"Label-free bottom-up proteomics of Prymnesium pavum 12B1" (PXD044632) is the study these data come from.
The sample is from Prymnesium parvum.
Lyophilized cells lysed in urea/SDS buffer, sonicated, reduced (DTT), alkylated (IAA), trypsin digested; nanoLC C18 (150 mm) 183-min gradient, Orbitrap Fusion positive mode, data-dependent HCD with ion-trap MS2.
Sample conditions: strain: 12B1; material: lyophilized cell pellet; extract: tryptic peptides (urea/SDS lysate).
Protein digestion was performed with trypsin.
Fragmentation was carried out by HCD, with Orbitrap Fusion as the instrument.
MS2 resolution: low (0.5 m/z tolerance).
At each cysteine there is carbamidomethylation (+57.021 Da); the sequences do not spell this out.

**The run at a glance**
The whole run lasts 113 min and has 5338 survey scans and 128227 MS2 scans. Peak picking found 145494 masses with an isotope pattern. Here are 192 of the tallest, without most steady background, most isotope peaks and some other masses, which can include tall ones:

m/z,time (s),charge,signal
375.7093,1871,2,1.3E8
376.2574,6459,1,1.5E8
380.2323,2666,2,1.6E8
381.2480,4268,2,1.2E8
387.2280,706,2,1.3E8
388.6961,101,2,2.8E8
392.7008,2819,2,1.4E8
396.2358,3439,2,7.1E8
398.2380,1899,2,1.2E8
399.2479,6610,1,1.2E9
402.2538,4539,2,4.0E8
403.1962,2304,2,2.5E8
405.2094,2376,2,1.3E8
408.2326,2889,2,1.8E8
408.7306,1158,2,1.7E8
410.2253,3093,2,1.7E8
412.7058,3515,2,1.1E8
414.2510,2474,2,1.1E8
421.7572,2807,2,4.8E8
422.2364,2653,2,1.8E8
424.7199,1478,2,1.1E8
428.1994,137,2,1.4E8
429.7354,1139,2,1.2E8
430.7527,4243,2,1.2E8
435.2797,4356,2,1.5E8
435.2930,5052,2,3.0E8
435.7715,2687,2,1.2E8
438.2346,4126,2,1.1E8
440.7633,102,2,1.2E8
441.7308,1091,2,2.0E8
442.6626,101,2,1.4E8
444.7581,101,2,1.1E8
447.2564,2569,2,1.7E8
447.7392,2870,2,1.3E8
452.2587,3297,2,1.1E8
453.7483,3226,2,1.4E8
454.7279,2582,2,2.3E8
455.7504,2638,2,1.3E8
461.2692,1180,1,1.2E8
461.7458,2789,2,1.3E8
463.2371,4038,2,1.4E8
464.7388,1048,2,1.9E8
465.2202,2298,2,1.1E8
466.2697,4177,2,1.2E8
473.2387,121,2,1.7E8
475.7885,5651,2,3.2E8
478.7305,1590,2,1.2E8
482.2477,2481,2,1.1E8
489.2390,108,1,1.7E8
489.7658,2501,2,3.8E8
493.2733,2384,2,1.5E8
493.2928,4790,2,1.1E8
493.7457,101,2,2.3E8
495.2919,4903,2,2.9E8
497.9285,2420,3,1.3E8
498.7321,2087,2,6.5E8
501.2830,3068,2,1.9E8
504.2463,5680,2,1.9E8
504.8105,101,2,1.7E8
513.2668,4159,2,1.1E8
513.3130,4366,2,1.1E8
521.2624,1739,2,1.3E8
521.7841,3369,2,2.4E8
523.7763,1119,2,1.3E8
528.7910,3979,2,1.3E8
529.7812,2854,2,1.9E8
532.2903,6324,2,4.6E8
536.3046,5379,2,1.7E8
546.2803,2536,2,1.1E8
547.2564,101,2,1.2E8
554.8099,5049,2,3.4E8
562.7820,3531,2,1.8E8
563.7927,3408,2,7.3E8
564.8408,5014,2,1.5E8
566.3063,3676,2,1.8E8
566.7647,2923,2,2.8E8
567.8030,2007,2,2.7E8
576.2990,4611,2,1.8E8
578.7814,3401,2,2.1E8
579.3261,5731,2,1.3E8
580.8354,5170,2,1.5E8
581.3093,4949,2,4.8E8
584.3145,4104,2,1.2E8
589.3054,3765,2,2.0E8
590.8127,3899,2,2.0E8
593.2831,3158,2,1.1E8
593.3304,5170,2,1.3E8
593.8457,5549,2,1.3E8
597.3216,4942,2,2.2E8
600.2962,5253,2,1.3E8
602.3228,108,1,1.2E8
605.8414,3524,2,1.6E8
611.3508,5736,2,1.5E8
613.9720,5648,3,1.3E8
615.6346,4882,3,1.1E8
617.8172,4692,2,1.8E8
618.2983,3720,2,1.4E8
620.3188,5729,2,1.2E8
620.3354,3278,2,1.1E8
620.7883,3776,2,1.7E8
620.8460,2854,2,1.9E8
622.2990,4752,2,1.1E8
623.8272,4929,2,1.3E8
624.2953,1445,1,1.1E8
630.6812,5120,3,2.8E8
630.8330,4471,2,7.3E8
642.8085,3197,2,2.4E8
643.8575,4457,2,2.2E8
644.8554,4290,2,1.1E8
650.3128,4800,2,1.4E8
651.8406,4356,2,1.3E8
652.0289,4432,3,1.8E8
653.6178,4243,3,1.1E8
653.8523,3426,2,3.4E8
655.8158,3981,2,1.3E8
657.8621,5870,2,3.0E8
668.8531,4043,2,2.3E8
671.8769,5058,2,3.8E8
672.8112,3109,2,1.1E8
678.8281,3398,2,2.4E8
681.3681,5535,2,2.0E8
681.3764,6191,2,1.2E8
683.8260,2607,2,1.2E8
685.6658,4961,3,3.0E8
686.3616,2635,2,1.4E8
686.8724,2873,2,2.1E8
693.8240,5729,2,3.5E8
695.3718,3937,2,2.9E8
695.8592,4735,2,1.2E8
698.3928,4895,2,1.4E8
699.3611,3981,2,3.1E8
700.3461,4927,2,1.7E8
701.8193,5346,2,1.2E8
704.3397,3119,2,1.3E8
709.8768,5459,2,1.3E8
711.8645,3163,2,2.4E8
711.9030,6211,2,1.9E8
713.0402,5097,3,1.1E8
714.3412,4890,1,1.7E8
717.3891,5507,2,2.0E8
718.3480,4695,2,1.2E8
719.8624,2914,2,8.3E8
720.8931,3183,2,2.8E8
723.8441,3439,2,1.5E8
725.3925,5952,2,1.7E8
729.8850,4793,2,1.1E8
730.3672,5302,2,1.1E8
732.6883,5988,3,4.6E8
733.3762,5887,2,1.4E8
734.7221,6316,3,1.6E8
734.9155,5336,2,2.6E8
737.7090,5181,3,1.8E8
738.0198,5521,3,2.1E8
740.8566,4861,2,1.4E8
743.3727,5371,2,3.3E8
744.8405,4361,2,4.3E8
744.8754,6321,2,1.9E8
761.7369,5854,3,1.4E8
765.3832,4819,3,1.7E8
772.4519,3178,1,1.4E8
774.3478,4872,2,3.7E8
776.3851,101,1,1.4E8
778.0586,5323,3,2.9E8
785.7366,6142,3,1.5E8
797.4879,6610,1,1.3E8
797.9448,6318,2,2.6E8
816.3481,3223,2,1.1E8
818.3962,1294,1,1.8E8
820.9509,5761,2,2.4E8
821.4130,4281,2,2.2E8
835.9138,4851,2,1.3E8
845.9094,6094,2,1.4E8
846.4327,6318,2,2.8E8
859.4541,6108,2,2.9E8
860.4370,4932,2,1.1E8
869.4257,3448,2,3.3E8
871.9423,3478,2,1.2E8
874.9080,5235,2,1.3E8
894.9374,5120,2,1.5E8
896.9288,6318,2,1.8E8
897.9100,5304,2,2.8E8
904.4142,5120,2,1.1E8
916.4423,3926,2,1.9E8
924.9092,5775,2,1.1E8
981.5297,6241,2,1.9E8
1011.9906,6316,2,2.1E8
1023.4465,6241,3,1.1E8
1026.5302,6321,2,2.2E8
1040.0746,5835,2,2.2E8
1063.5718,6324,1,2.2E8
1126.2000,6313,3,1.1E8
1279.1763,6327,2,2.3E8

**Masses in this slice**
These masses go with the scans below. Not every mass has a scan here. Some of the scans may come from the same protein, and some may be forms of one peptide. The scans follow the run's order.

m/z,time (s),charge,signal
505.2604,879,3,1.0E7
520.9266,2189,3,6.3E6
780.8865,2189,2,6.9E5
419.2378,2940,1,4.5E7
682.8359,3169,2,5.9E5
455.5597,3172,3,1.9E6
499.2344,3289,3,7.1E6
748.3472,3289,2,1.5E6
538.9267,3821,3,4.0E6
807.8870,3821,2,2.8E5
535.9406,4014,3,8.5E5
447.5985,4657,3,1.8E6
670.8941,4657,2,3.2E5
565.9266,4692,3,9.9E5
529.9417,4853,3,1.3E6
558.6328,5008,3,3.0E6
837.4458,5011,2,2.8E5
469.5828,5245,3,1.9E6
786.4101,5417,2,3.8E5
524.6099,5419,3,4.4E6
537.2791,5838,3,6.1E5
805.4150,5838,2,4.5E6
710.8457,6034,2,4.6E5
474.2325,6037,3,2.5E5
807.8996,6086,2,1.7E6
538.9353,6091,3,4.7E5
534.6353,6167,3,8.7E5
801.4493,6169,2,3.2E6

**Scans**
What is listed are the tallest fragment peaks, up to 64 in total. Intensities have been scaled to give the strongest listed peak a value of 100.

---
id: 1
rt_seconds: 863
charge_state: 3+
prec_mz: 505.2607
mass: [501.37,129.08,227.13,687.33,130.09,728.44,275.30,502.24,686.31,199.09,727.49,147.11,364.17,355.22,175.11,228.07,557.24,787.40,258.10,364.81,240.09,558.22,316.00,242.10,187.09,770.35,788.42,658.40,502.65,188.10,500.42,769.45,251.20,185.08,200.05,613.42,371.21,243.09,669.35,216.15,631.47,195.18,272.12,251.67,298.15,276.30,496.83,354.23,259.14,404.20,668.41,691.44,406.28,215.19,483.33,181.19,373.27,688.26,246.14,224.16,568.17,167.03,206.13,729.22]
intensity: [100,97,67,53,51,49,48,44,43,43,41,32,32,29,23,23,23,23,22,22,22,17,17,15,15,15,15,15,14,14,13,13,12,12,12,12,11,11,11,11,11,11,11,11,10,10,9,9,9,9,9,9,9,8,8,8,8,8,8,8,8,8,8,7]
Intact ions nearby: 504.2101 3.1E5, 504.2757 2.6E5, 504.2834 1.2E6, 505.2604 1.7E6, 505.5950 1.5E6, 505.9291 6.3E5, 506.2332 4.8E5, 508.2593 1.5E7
Proposed peptides:
#1 KLEEGETPEPEKK | 99%
Protein: 40S ribosomal protein S8 (AB1Y20_020373, A0AB34JWR5)
Peak labels:
129.08: y(1)-H2O
147.11: y(1)
224.16: b(2)-H2O
242.10: b(2)
275.30: y(2)
354.23: b(3)-NH3
364.17: y(6) 2+
371.21: b(3)
404.20: y(3)
483.33: y(4)-H2O or b(4)-NH3
500.42: b(4)
501.37: y(4)
502.24: y(4) 13C
557.24: b(5)
686.31: b(6)
727.49: y(6)
787.40: b(7)
788.42: b(7) 13C

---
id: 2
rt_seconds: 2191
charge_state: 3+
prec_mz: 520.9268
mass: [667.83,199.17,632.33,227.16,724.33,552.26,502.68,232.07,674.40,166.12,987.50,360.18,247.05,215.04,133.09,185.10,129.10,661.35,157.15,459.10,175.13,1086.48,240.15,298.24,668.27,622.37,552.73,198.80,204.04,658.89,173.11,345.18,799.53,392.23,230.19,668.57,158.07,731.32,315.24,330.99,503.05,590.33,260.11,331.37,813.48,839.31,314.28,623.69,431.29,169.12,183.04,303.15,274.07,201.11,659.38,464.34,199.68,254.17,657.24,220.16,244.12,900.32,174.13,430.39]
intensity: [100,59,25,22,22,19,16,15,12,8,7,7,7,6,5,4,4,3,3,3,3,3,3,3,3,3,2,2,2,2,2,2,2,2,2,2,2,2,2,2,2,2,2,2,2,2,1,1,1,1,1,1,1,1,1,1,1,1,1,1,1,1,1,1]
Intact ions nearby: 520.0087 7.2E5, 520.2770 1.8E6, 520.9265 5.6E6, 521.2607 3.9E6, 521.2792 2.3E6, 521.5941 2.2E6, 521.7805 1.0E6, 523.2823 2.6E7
Proposed peptides:
#1 LLACVSSRPGQCGR | 99%
Protein: 40S ribosomal protein S8 (AB1Y20_020373, A0AB34JWR5)
Peak labels:
157.15: y(1)-H2O
175.13: y(1)
199.17: a(2)
215.04: y(2)-NH3
227.16: b(2)
232.07: y(2)
298.24: b(3)
459.10: y(8) 2+
502.68: y(9) 2+
552.26: y(10) 2+
632.33: y(11) 2+
658.89: y(12)-H2O 2+
667.83: y(12) 2+
674.40: y(6)
724.33: y(13) 2+
987.50: y(9)-NH3
1086.48: y(10)-NH3

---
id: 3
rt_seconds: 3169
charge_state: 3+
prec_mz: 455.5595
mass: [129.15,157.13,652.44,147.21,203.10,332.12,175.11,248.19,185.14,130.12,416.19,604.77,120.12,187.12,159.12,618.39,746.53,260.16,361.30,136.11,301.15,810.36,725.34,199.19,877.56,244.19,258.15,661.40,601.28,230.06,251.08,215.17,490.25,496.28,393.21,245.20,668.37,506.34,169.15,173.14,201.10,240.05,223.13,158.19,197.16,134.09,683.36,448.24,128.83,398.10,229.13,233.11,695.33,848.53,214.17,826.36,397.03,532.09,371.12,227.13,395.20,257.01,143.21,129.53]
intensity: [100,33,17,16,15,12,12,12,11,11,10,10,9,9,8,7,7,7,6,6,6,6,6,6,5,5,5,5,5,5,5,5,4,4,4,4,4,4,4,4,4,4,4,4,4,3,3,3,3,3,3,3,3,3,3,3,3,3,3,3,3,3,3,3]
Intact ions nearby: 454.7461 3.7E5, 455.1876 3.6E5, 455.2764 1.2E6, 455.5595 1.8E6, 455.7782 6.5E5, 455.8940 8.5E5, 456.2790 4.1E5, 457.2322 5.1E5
Proposed peptides:
#1 GVSDEMKQELTK | 99%
Protein: glycine--tRNA ligase (AB1Y20_018884, A0AB34JPR1)
Peak labels:
129.15: a(2) or y(1)-H2O
147.21: y(1)
157.13: b(2)
244.19: b(3)
248.19: y(2)
361.30: y(3)
490.25: y(4)
604.77: y(10) 2+
618.39: y(5)
746.53: y(6)
877.56: y(7)

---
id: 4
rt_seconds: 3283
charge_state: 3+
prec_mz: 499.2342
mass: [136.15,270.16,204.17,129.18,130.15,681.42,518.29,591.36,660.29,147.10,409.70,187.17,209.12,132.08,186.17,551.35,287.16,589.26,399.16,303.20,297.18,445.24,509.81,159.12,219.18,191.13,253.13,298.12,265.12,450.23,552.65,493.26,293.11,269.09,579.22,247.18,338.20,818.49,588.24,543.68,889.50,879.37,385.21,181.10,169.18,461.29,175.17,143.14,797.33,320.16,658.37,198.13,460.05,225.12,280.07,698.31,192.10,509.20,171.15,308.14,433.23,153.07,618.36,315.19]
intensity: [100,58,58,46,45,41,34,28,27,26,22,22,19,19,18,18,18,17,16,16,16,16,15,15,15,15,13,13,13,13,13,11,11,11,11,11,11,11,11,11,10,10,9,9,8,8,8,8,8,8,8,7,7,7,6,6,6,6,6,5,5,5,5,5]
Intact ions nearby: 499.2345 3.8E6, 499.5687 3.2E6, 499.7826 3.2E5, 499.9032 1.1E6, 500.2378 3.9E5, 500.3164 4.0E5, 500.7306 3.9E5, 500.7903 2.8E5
Proposed peptides:
#1 QWYEAHYGSAVGK | 99%
Protein: 40S ribosomal protein S8 (AB1Y20_020373, A0AB34JWR5)
Peak labels:
129.18: y(1)-H2O
136.15: Y immonium
147.10: y(1)
159.12: W immonium
204.17: y(2)
287.16: a(2)
297.18: b(2)-H2O or y(9) 3+
303.20: y(3)
315.19: b(2)
399.16: b(6)-H2O 2+
409.70: y(8) 2+
445.24: y(9) 2+
450.23: a(3)
461.29: y(5)
493.26: p-H2O 3+
518.29: y(6) or b(8) 2+
579.22: a(4)
588.24: b(10)-H2O 2+
589.26: b(4)-H2O
591.36: y(11) 2+
660.29: b(5)-H2O
681.42: y(7)
797.33: b(6)-H2O
818.49: y(8)
889.50: y(9)

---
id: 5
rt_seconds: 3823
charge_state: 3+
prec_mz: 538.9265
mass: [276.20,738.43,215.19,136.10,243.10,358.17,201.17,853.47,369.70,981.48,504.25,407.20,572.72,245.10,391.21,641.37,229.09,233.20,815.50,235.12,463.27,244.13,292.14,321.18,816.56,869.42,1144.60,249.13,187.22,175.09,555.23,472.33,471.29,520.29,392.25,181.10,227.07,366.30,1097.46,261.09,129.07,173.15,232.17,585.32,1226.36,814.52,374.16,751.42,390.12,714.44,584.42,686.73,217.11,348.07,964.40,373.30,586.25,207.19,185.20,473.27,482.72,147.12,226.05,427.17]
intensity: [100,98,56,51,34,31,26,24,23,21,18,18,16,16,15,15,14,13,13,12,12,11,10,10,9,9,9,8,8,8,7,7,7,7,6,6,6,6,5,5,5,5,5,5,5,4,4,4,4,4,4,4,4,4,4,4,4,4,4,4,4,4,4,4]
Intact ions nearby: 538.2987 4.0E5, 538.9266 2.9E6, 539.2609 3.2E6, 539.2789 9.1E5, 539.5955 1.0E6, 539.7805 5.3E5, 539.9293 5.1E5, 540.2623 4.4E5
Proposed peptides:
#1 IEDLYQDPHLDTR | 99%
Protein: GDP-mannose 4,6-dehydratase (AB1Y20_007264, A0AB34IUS4)
Peak labels:
136.10: Y immonium
175.09: y(1)
215.19: a(2)
243.10: b(2)
276.20: y(2)
321.18: y(5) 2+
358.17: b(3)
369.70: y(6) 2+
374.16: y(3)-NH3
391.21: y(3)
427.17: y(7) 2+
471.29: b(4)
504.25: y(4)
572.72: y(9) 2+
641.37: y(5)
738.43: y(6)
751.42: y(12) 2+
853.47: y(7)
981.48: y(8)
1144.60: y(9)

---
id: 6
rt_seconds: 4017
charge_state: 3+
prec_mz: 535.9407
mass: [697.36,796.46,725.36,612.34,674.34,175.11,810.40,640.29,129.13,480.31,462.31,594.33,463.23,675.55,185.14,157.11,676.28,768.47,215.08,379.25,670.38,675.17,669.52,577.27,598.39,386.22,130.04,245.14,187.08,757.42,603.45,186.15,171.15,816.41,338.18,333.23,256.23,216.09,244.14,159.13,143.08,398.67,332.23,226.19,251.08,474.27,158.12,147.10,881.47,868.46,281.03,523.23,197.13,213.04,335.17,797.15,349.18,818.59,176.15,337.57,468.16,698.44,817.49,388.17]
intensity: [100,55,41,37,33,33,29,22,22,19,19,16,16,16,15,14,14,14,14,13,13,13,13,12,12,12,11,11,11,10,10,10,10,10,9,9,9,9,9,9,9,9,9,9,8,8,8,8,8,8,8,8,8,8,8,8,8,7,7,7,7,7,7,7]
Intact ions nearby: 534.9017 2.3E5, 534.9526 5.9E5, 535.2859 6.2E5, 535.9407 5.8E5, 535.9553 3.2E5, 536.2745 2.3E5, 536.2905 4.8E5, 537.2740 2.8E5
Proposed peptides:
#1 VRPDGSLALGCTGFR | 99%
Protein: Protein kinase domain-containing protein (AB1Y20_015849, A0AB34K454)
Peak labels:
157.11: y(1)-H2O
175.11: y(1)
256.23: b(2)
335.17: b(3)-H2O
349.18: y(6) 2+
379.25: y(3)
398.67: b(8) 2+
462.31: y(4)-H2O
468.16: b(4)
480.31: y(4)
594.33: b(6)-H2O
612.34: b(6)
640.29: y(5)
697.36: y(6)
698.44: y(6) 13C
725.36: b(7)
796.46: b(8)
810.40: y(7)
881.47: y(8)

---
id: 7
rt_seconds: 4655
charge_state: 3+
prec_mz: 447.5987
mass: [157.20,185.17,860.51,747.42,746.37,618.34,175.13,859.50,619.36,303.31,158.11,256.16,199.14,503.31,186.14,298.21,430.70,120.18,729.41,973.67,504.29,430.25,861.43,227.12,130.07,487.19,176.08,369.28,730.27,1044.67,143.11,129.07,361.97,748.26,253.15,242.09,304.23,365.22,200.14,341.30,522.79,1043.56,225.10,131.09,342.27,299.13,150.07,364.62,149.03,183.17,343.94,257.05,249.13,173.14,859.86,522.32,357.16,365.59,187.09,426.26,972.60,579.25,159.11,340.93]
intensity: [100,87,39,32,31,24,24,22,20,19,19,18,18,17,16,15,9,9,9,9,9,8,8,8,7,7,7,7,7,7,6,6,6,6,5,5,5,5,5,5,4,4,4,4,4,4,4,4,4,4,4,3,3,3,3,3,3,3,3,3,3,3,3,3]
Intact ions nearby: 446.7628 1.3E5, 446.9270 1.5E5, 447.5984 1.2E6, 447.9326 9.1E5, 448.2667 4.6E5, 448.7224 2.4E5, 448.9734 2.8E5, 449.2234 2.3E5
Proposed peptides:
#1 LALAIIQDAEKR | 99%
Protein: Tryptophan synthase beta chain-like PALP domain-containing protein (AB1Y20_009742, A0AB34K5D7)
Peak labels:
157.20: a(2)
175.13: y(1)
185.17: b(2)
298.21: b(3)
303.31: y(2)
341.30: a(4)
369.28: b(4)
430.70: y(7) 2+
503.31: y(4)
522.32: y(9) 2+
618.34: y(5)
729.41: y(6)-NH3
746.37: y(6)
859.50: y(7)
972.60: y(8)
1043.56: y(9)

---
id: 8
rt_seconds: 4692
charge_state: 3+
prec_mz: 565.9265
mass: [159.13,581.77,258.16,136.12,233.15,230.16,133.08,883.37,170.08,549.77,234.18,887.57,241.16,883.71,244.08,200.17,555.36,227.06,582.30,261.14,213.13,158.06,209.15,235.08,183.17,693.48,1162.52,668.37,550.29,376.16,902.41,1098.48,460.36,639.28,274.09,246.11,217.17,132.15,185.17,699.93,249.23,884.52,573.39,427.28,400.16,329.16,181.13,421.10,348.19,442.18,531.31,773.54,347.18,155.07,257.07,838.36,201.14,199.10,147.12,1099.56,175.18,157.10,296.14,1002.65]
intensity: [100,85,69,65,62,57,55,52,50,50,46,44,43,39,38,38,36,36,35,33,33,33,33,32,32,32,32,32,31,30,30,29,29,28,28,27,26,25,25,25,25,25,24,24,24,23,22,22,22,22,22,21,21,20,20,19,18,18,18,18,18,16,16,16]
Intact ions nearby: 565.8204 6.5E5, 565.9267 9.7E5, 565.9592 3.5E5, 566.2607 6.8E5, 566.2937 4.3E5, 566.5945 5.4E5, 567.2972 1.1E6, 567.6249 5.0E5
Proposed peptides:
#1 WAYLPYSM[+15.9949]HMAGPR | 98%
Protein: sulfate adenylyltransferase (AB1Y20_018687, A0AB34JS56)
Peak labels:
136.12: Y immonium
157.10: y(1)-H2O
159.13: W immonium
175.18: y(1)
230.16: a(2)
258.16: b(2)
329.16: y(3)
400.16: y(4)
421.10: b(3)
531.31: y(5)
581.77: y(10) 2+
668.37: y(6)
902.41: y(8)
1162.52: y(10)

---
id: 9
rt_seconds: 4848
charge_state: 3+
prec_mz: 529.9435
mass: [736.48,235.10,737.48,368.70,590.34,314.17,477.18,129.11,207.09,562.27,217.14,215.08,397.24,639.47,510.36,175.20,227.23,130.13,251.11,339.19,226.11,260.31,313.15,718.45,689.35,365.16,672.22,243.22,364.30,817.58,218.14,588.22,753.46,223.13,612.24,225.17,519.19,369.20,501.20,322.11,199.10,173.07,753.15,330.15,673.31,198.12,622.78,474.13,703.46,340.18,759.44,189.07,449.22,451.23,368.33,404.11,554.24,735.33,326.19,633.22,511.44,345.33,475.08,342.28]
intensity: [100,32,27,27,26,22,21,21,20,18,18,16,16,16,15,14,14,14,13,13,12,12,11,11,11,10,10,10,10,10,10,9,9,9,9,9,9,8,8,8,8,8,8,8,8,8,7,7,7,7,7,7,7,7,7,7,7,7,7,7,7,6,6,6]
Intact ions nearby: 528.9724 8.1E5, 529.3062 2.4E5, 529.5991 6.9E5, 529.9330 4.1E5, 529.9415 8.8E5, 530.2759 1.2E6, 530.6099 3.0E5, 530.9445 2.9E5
Proposed peptides:
#1 FSSM[+15.9949]LNGVPELHLK | 99%
Protein: Ribosomal subunit interface protein (AB1Y20_003707, A0AB34J4M6)
Peak labels:
129.11: y(1)-H2O
207.09: a(2)
217.14: b(2)-H2O
235.10: b(2)
243.22: y(2)-NH3
260.31: y(2)
322.11: b(3)
397.24: y(3)
451.23: b(4)-H2O
510.36: y(4)
511.44: y(4) 13C
639.47: y(5)
718.45: y(6)-H2O
735.33: b(7)-H2O
736.48: y(6)
737.48: y(6) 13C
753.46: b(7)

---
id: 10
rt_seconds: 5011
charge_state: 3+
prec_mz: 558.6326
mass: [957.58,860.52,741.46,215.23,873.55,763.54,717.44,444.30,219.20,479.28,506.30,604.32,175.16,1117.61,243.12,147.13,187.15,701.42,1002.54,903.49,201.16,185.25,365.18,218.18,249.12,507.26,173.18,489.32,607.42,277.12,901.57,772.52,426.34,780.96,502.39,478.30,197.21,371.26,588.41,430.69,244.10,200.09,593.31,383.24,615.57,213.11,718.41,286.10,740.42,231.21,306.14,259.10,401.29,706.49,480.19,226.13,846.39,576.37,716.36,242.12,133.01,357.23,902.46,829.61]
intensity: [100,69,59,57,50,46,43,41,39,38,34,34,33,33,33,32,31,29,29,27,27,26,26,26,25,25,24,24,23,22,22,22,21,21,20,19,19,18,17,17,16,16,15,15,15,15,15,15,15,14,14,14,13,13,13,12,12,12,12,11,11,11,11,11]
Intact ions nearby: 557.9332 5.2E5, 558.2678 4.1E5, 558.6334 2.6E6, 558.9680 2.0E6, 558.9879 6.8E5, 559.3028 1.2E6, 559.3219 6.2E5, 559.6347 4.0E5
Proposed peptides:
#1 ISDKLCPPGVEIFAK | 99%
Protein: Tryptophan synthase beta chain-like PALP domain-containing protein (AB1Y20_009742, A0AB34K5D7)
Peak labels:
147.13: y(1)
173.18: a(2)
201.16: b(2)
218.18: y(2)
365.18: y(3)
426.34: b(4)-H2O
430.69: y(8) 2+
444.30: b(4)
478.30: y(4)
479.28: y(9) 2+
607.42: y(5)
706.49: y(6)
717.44: b(6)
718.41: b(6) 13C
763.54: y(7)
780.96: y(14) 2+
860.52: y(8)
957.58: y(9)
1117.61: y(10)

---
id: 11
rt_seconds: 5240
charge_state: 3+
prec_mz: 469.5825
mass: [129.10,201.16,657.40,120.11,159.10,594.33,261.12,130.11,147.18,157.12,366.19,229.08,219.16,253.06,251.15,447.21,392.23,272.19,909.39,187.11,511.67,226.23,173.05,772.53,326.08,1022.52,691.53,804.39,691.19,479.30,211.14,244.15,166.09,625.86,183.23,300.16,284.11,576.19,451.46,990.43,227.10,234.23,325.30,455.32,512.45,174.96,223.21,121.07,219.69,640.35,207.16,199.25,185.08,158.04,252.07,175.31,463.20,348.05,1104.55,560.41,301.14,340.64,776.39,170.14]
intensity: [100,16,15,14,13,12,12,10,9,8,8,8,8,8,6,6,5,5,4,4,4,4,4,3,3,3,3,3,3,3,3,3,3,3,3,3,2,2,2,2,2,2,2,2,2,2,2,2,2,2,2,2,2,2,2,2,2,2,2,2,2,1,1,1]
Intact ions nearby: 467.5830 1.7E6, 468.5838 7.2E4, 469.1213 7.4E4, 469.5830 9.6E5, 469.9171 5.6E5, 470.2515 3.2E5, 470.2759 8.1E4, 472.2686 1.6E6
Proposed peptides:
#1 GVDILHDPLWNK | 99%
Protein: Malic enzyme (AB1Y20_021326, A0AB34JLQ1)
Peak labels:
129.10: a(2) or y(1)-H2O
147.18: y(1)
157.12: b(2)
159.10: W immonium
261.12: y(2)
272.19: b(3)
447.21: y(3)
455.32: y(7) 2+
625.86: y(10) 2+
657.40: y(5)
772.53: y(6)
909.39: y(7)
1022.52: y(8)

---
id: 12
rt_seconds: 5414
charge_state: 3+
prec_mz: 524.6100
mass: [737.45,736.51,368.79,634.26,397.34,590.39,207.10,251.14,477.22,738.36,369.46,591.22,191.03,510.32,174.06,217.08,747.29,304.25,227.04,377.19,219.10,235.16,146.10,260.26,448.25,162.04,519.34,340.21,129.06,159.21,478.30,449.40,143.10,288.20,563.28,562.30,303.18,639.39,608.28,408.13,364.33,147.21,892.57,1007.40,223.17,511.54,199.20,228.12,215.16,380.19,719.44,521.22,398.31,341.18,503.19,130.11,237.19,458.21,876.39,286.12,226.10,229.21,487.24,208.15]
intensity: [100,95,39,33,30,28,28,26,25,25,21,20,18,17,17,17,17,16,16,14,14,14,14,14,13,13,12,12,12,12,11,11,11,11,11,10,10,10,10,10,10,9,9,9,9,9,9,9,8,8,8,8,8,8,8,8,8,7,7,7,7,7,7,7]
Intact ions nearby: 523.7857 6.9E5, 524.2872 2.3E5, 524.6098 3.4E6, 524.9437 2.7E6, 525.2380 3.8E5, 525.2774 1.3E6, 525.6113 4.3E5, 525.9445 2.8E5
Relative to scan 9, this peptide measures about 16.00 Da lighter. Shared peaks include scan 9's b(2), y(2), y(3), y(4), y(5) and y(6). Moved by the same mass: scan 9's b(7) to 737.45.
Proposed peptides:
#1 FSSMLNGVPELHLK | 99%
Protein: Ribosomal subunit interface protein (AB1Y20_003707, A0AB34J4M6)
Peak labels:
147.21: y(1)
199.20: y(3) 2+
207.10: a(2)
235.16: b(2)
260.26: y(2)
368.79: y(6) 2+
369.46: b(7) 2+
397.34: y(3)
398.31: y(3) 13C
458.21: b(9)-H2O 2+
510.32: y(4)
639.39: y(5)
719.44: y(6)-NH3 or b(7)-H2O
736.51: y(6)
737.45: b(7)
738.36: b(7) 13C
892.57: y(8)

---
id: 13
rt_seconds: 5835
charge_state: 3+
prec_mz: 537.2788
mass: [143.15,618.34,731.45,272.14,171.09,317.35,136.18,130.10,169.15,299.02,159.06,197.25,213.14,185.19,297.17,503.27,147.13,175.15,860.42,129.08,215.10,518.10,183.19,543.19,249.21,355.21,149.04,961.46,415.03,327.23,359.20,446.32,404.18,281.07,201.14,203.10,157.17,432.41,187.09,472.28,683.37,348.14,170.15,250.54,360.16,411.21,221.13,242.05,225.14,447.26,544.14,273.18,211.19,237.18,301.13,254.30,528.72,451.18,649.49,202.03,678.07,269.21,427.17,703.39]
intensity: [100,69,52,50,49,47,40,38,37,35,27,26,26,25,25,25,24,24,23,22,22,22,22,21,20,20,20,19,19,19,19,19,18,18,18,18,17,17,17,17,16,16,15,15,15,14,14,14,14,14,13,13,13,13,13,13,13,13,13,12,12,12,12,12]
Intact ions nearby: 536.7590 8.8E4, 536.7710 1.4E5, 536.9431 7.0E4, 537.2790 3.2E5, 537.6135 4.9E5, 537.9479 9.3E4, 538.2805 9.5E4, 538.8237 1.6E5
Proposed peptides:
#1 AVTTYLTELDADGLK | 99%
Protein: glycine--tRNA ligase (AB1Y20_018884, A0AB34JPR1)
Peak labels:
129.08: y(1)-H2O
130.10: y(1)-NH3
136.18: Y immonium
143.15: a(2)
147.13: y(1)
171.09: b(2)
272.14: b(3)
317.35: y(3)
355.21: b(4)-H2O
503.27: y(5)
618.34: y(6)
731.45: y(7)
860.42: y(8)
961.46: y(9)

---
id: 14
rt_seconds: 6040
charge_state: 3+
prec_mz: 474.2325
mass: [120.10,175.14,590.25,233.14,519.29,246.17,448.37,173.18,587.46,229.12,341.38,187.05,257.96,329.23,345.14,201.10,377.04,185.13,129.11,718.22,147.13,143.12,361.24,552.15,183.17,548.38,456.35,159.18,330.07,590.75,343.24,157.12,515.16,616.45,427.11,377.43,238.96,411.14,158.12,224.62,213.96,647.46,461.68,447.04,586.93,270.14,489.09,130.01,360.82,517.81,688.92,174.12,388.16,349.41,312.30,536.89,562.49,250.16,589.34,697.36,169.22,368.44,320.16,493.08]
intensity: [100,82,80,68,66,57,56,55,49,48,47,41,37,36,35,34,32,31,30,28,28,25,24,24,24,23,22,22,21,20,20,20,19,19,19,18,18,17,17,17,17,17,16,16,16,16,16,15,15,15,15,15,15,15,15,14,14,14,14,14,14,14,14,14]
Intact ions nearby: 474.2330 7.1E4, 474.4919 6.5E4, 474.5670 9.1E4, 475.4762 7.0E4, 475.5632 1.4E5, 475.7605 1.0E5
Proposed peptides:
#1 TVEAMDALAAAMAR | 99%
Protein: Protein kinase domain-containing protein (AB1Y20_015849, A0AB34K454)
Peak labels:
157.12: y(1)-H2O
173.18: a(2)
175.14: y(1)
201.10: b(2)
246.17: y(2)
388.16: y(8) 2+
448.37: y(4)
519.29: y(5)
590.25: y(6)
718.22: b(7)

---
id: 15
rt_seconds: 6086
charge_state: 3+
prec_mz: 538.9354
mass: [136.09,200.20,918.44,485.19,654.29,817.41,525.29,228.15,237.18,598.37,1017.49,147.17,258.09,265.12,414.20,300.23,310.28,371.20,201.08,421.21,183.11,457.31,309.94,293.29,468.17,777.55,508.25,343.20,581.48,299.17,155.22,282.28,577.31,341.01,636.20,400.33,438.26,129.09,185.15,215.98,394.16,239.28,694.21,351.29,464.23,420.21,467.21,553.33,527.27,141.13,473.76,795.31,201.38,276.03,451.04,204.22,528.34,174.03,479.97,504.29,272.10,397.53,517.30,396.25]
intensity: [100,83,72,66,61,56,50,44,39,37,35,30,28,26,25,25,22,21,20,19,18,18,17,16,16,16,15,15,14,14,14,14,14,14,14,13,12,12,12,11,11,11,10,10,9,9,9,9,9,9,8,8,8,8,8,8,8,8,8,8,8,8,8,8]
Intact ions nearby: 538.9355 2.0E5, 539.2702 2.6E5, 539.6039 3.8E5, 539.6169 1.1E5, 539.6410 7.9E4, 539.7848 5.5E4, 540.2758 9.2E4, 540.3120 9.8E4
Proposed peptides:
#1 NLADAIVTYESQYK | 99%
Protein: RNA helicase (AB1Y20_014677, A0AB34IDK0)
Peak labels:
129.09: y(1)-H2O
136.09: Y immonium
147.17: y(1)
200.20: a(2)
228.15: b(2)
299.17: b(3)
310.28: y(2)
396.25: b(4)-H2O
414.20: b(4)
420.21: y(3)-H2O
421.21: y(3)-NH3
438.26: y(3)
457.31: a(5)
467.21: b(5)-H2O
485.19: b(5)
508.25: y(4)-NH3
525.29: y(4)
598.37: b(6)
654.29: y(5)
694.21: y(12) 2+
817.41: y(6)
918.44: y(7)
1017.49: y(8)

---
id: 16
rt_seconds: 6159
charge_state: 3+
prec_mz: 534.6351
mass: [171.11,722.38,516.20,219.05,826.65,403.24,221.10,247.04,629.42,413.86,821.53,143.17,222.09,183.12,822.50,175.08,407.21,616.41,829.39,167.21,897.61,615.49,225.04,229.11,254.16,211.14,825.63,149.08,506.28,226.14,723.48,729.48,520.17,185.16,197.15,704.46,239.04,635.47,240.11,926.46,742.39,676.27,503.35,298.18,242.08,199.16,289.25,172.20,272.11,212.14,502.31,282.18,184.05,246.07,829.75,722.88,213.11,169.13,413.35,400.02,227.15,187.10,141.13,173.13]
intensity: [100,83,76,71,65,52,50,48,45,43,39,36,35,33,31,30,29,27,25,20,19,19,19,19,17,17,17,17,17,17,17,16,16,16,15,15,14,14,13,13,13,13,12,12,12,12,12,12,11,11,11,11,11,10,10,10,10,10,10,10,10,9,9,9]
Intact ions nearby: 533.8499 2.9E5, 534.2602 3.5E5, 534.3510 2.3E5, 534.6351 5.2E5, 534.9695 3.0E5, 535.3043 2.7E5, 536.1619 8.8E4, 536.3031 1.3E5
Proposed peptides:
#1 VGPPPDLPSLLLNNR | 99%
Protein: ATP-dependent Clp protease proteolytic subunit (AB1Y20_019818, A0AB34JVQ2)
Peak labels:
175.08: y(1)
254.16: b(3)
272.11: y(2)-NH3
289.25: y(2)
403.24: y(3)
516.20: y(4)
520.17: y(9) 2+
629.42: y(5)
676.27: b(7)
742.39: y(6)
829.39: y(7)
926.46: y(8)

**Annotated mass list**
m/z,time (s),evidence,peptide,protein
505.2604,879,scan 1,KLEEGETPEPEKK,40S ribosomal protein S8 (A0AB34JWR5)
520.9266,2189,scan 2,LLACVSSRPGQCGR,40S ribosomal protein S8 (A0AB34JWR5)
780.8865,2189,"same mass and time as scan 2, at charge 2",LLACVSSRPGQCGR,40S ribosomal protein S8 (A0AB34JWR5)
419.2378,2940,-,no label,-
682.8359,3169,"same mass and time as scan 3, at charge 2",GVSDEMKQELTK,glycine--tRNA ligase (A0AB34JPR1)
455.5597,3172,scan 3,GVSDEMKQELTK,glycine--tRNA ligase (A0AB34JPR1)
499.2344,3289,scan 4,QWYEAHYGSAVGK,40S ribosomal protein S8 (A0AB34JWR5)
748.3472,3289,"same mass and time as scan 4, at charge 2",QWYEAHYGSAVGK,40S ribosomal protein S8 (A0AB34JWR5)
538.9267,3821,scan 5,IEDLYQDPHLDTR,"GDP-mannose 4,6-dehydratase (A0AB34IUS4)"
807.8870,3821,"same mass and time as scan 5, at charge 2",IEDLYQDPHLDTR,"GDP-mannose 4,6-dehydratase (A0AB34IUS4)"
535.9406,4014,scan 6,VRPDGSLALGCTGFR,Protein kinase domain-containing protein (A0AB34K454)
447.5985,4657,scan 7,LALAIIQDAEKR,Tryptophan synthase beta chain-like PALP domain-containing protein (A0AB34K5D7)
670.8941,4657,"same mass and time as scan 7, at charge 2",LALAIIQDAEKR,Tryptophan synthase beta chain-like PALP domain-containing protein (A0AB34K5D7)
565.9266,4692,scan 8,WAYLPYSM[+15.9949]HMAGPR,sulfate adenylyltransferase (A0AB34JS56)
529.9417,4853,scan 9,FSSM[+15.9949]LNGVPELHLK,Ribosomal subunit interface protein (A0AB34J4M6)
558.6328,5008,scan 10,ISDKLCPPGVEIFAK,Tryptophan synthase beta chain-like PALP domain-containing protein (A0AB34K5D7)
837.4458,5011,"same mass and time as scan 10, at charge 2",ISDKLCPPGVEIFAK,Tryptophan synthase beta chain-like PALP domain-containing protein (A0AB34K5D7)
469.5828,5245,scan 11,GVDILHDPLWNK,Malic enzyme (A0AB34JLQ1)
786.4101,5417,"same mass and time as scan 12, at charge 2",FSSMLNGVPELHLK,Ribosomal subunit interface protein (A0AB34J4M6)
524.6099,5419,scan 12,FSSMLNGVPELHLK,Ribosomal subunit interface protein (A0AB34J4M6)
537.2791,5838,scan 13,AVTTYLTELDADGLK,glycine--tRNA ligase (A0AB34JPR1)
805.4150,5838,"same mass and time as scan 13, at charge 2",AVTTYLTELDADGLK,glycine--tRNA ligase (A0AB34JPR1)
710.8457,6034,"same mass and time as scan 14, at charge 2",TVEAMDALAAAMAR,Protein kinase domain-containing protein (A0AB34K454)
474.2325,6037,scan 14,TVEAMDALAAAMAR,Protein kinase domain-containing protein (A0AB34K454)
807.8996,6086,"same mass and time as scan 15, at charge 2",NLADAIVTYESQYK,RNA helicase (A0AB34IDK0)
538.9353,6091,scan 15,NLADAIVTYESQYK,RNA helicase (A0AB34IDK0)
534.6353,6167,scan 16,VGPPPDLPSLLLNNR,ATP-dependent Clp protease proteolytic subunit (A0AB34JVQ2)
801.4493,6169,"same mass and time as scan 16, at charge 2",VGPPPDLPSLLLNNR,ATP-dependent Clp protease proteolytic subunit (A0AB34JVQ2)

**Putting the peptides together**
- Scans 1, 2 and 4: 3 peptides of 40S ribosomal protein S8 (AB1Y20_020373, A0AB34JWR5). These scans cover residues 111-123, 127-139 and 170-183 of its 206 residues.
- Scans 3 and 13: 2 peptides of glycine--tRNA ligase (AB1Y20_018884, A0AB34JPR1). These scans cover residues 126-137 and 411-425 of its 704 residues.
- Scans 6 and 14: 2 peptides of Protein kinase domain-containing protein (AB1Y20_015849, A0AB34K454). These scans cover residues 446-459 and 778-792 of its 1267 residues.
- Scans 7 and 10: 2 peptides of Tryptophan synthase beta chain-like PALP domain-containing protein (AB1Y20_009742, A0AB34K5D7). These scans cover residues 53-67 and 81-92 of its 390 residues.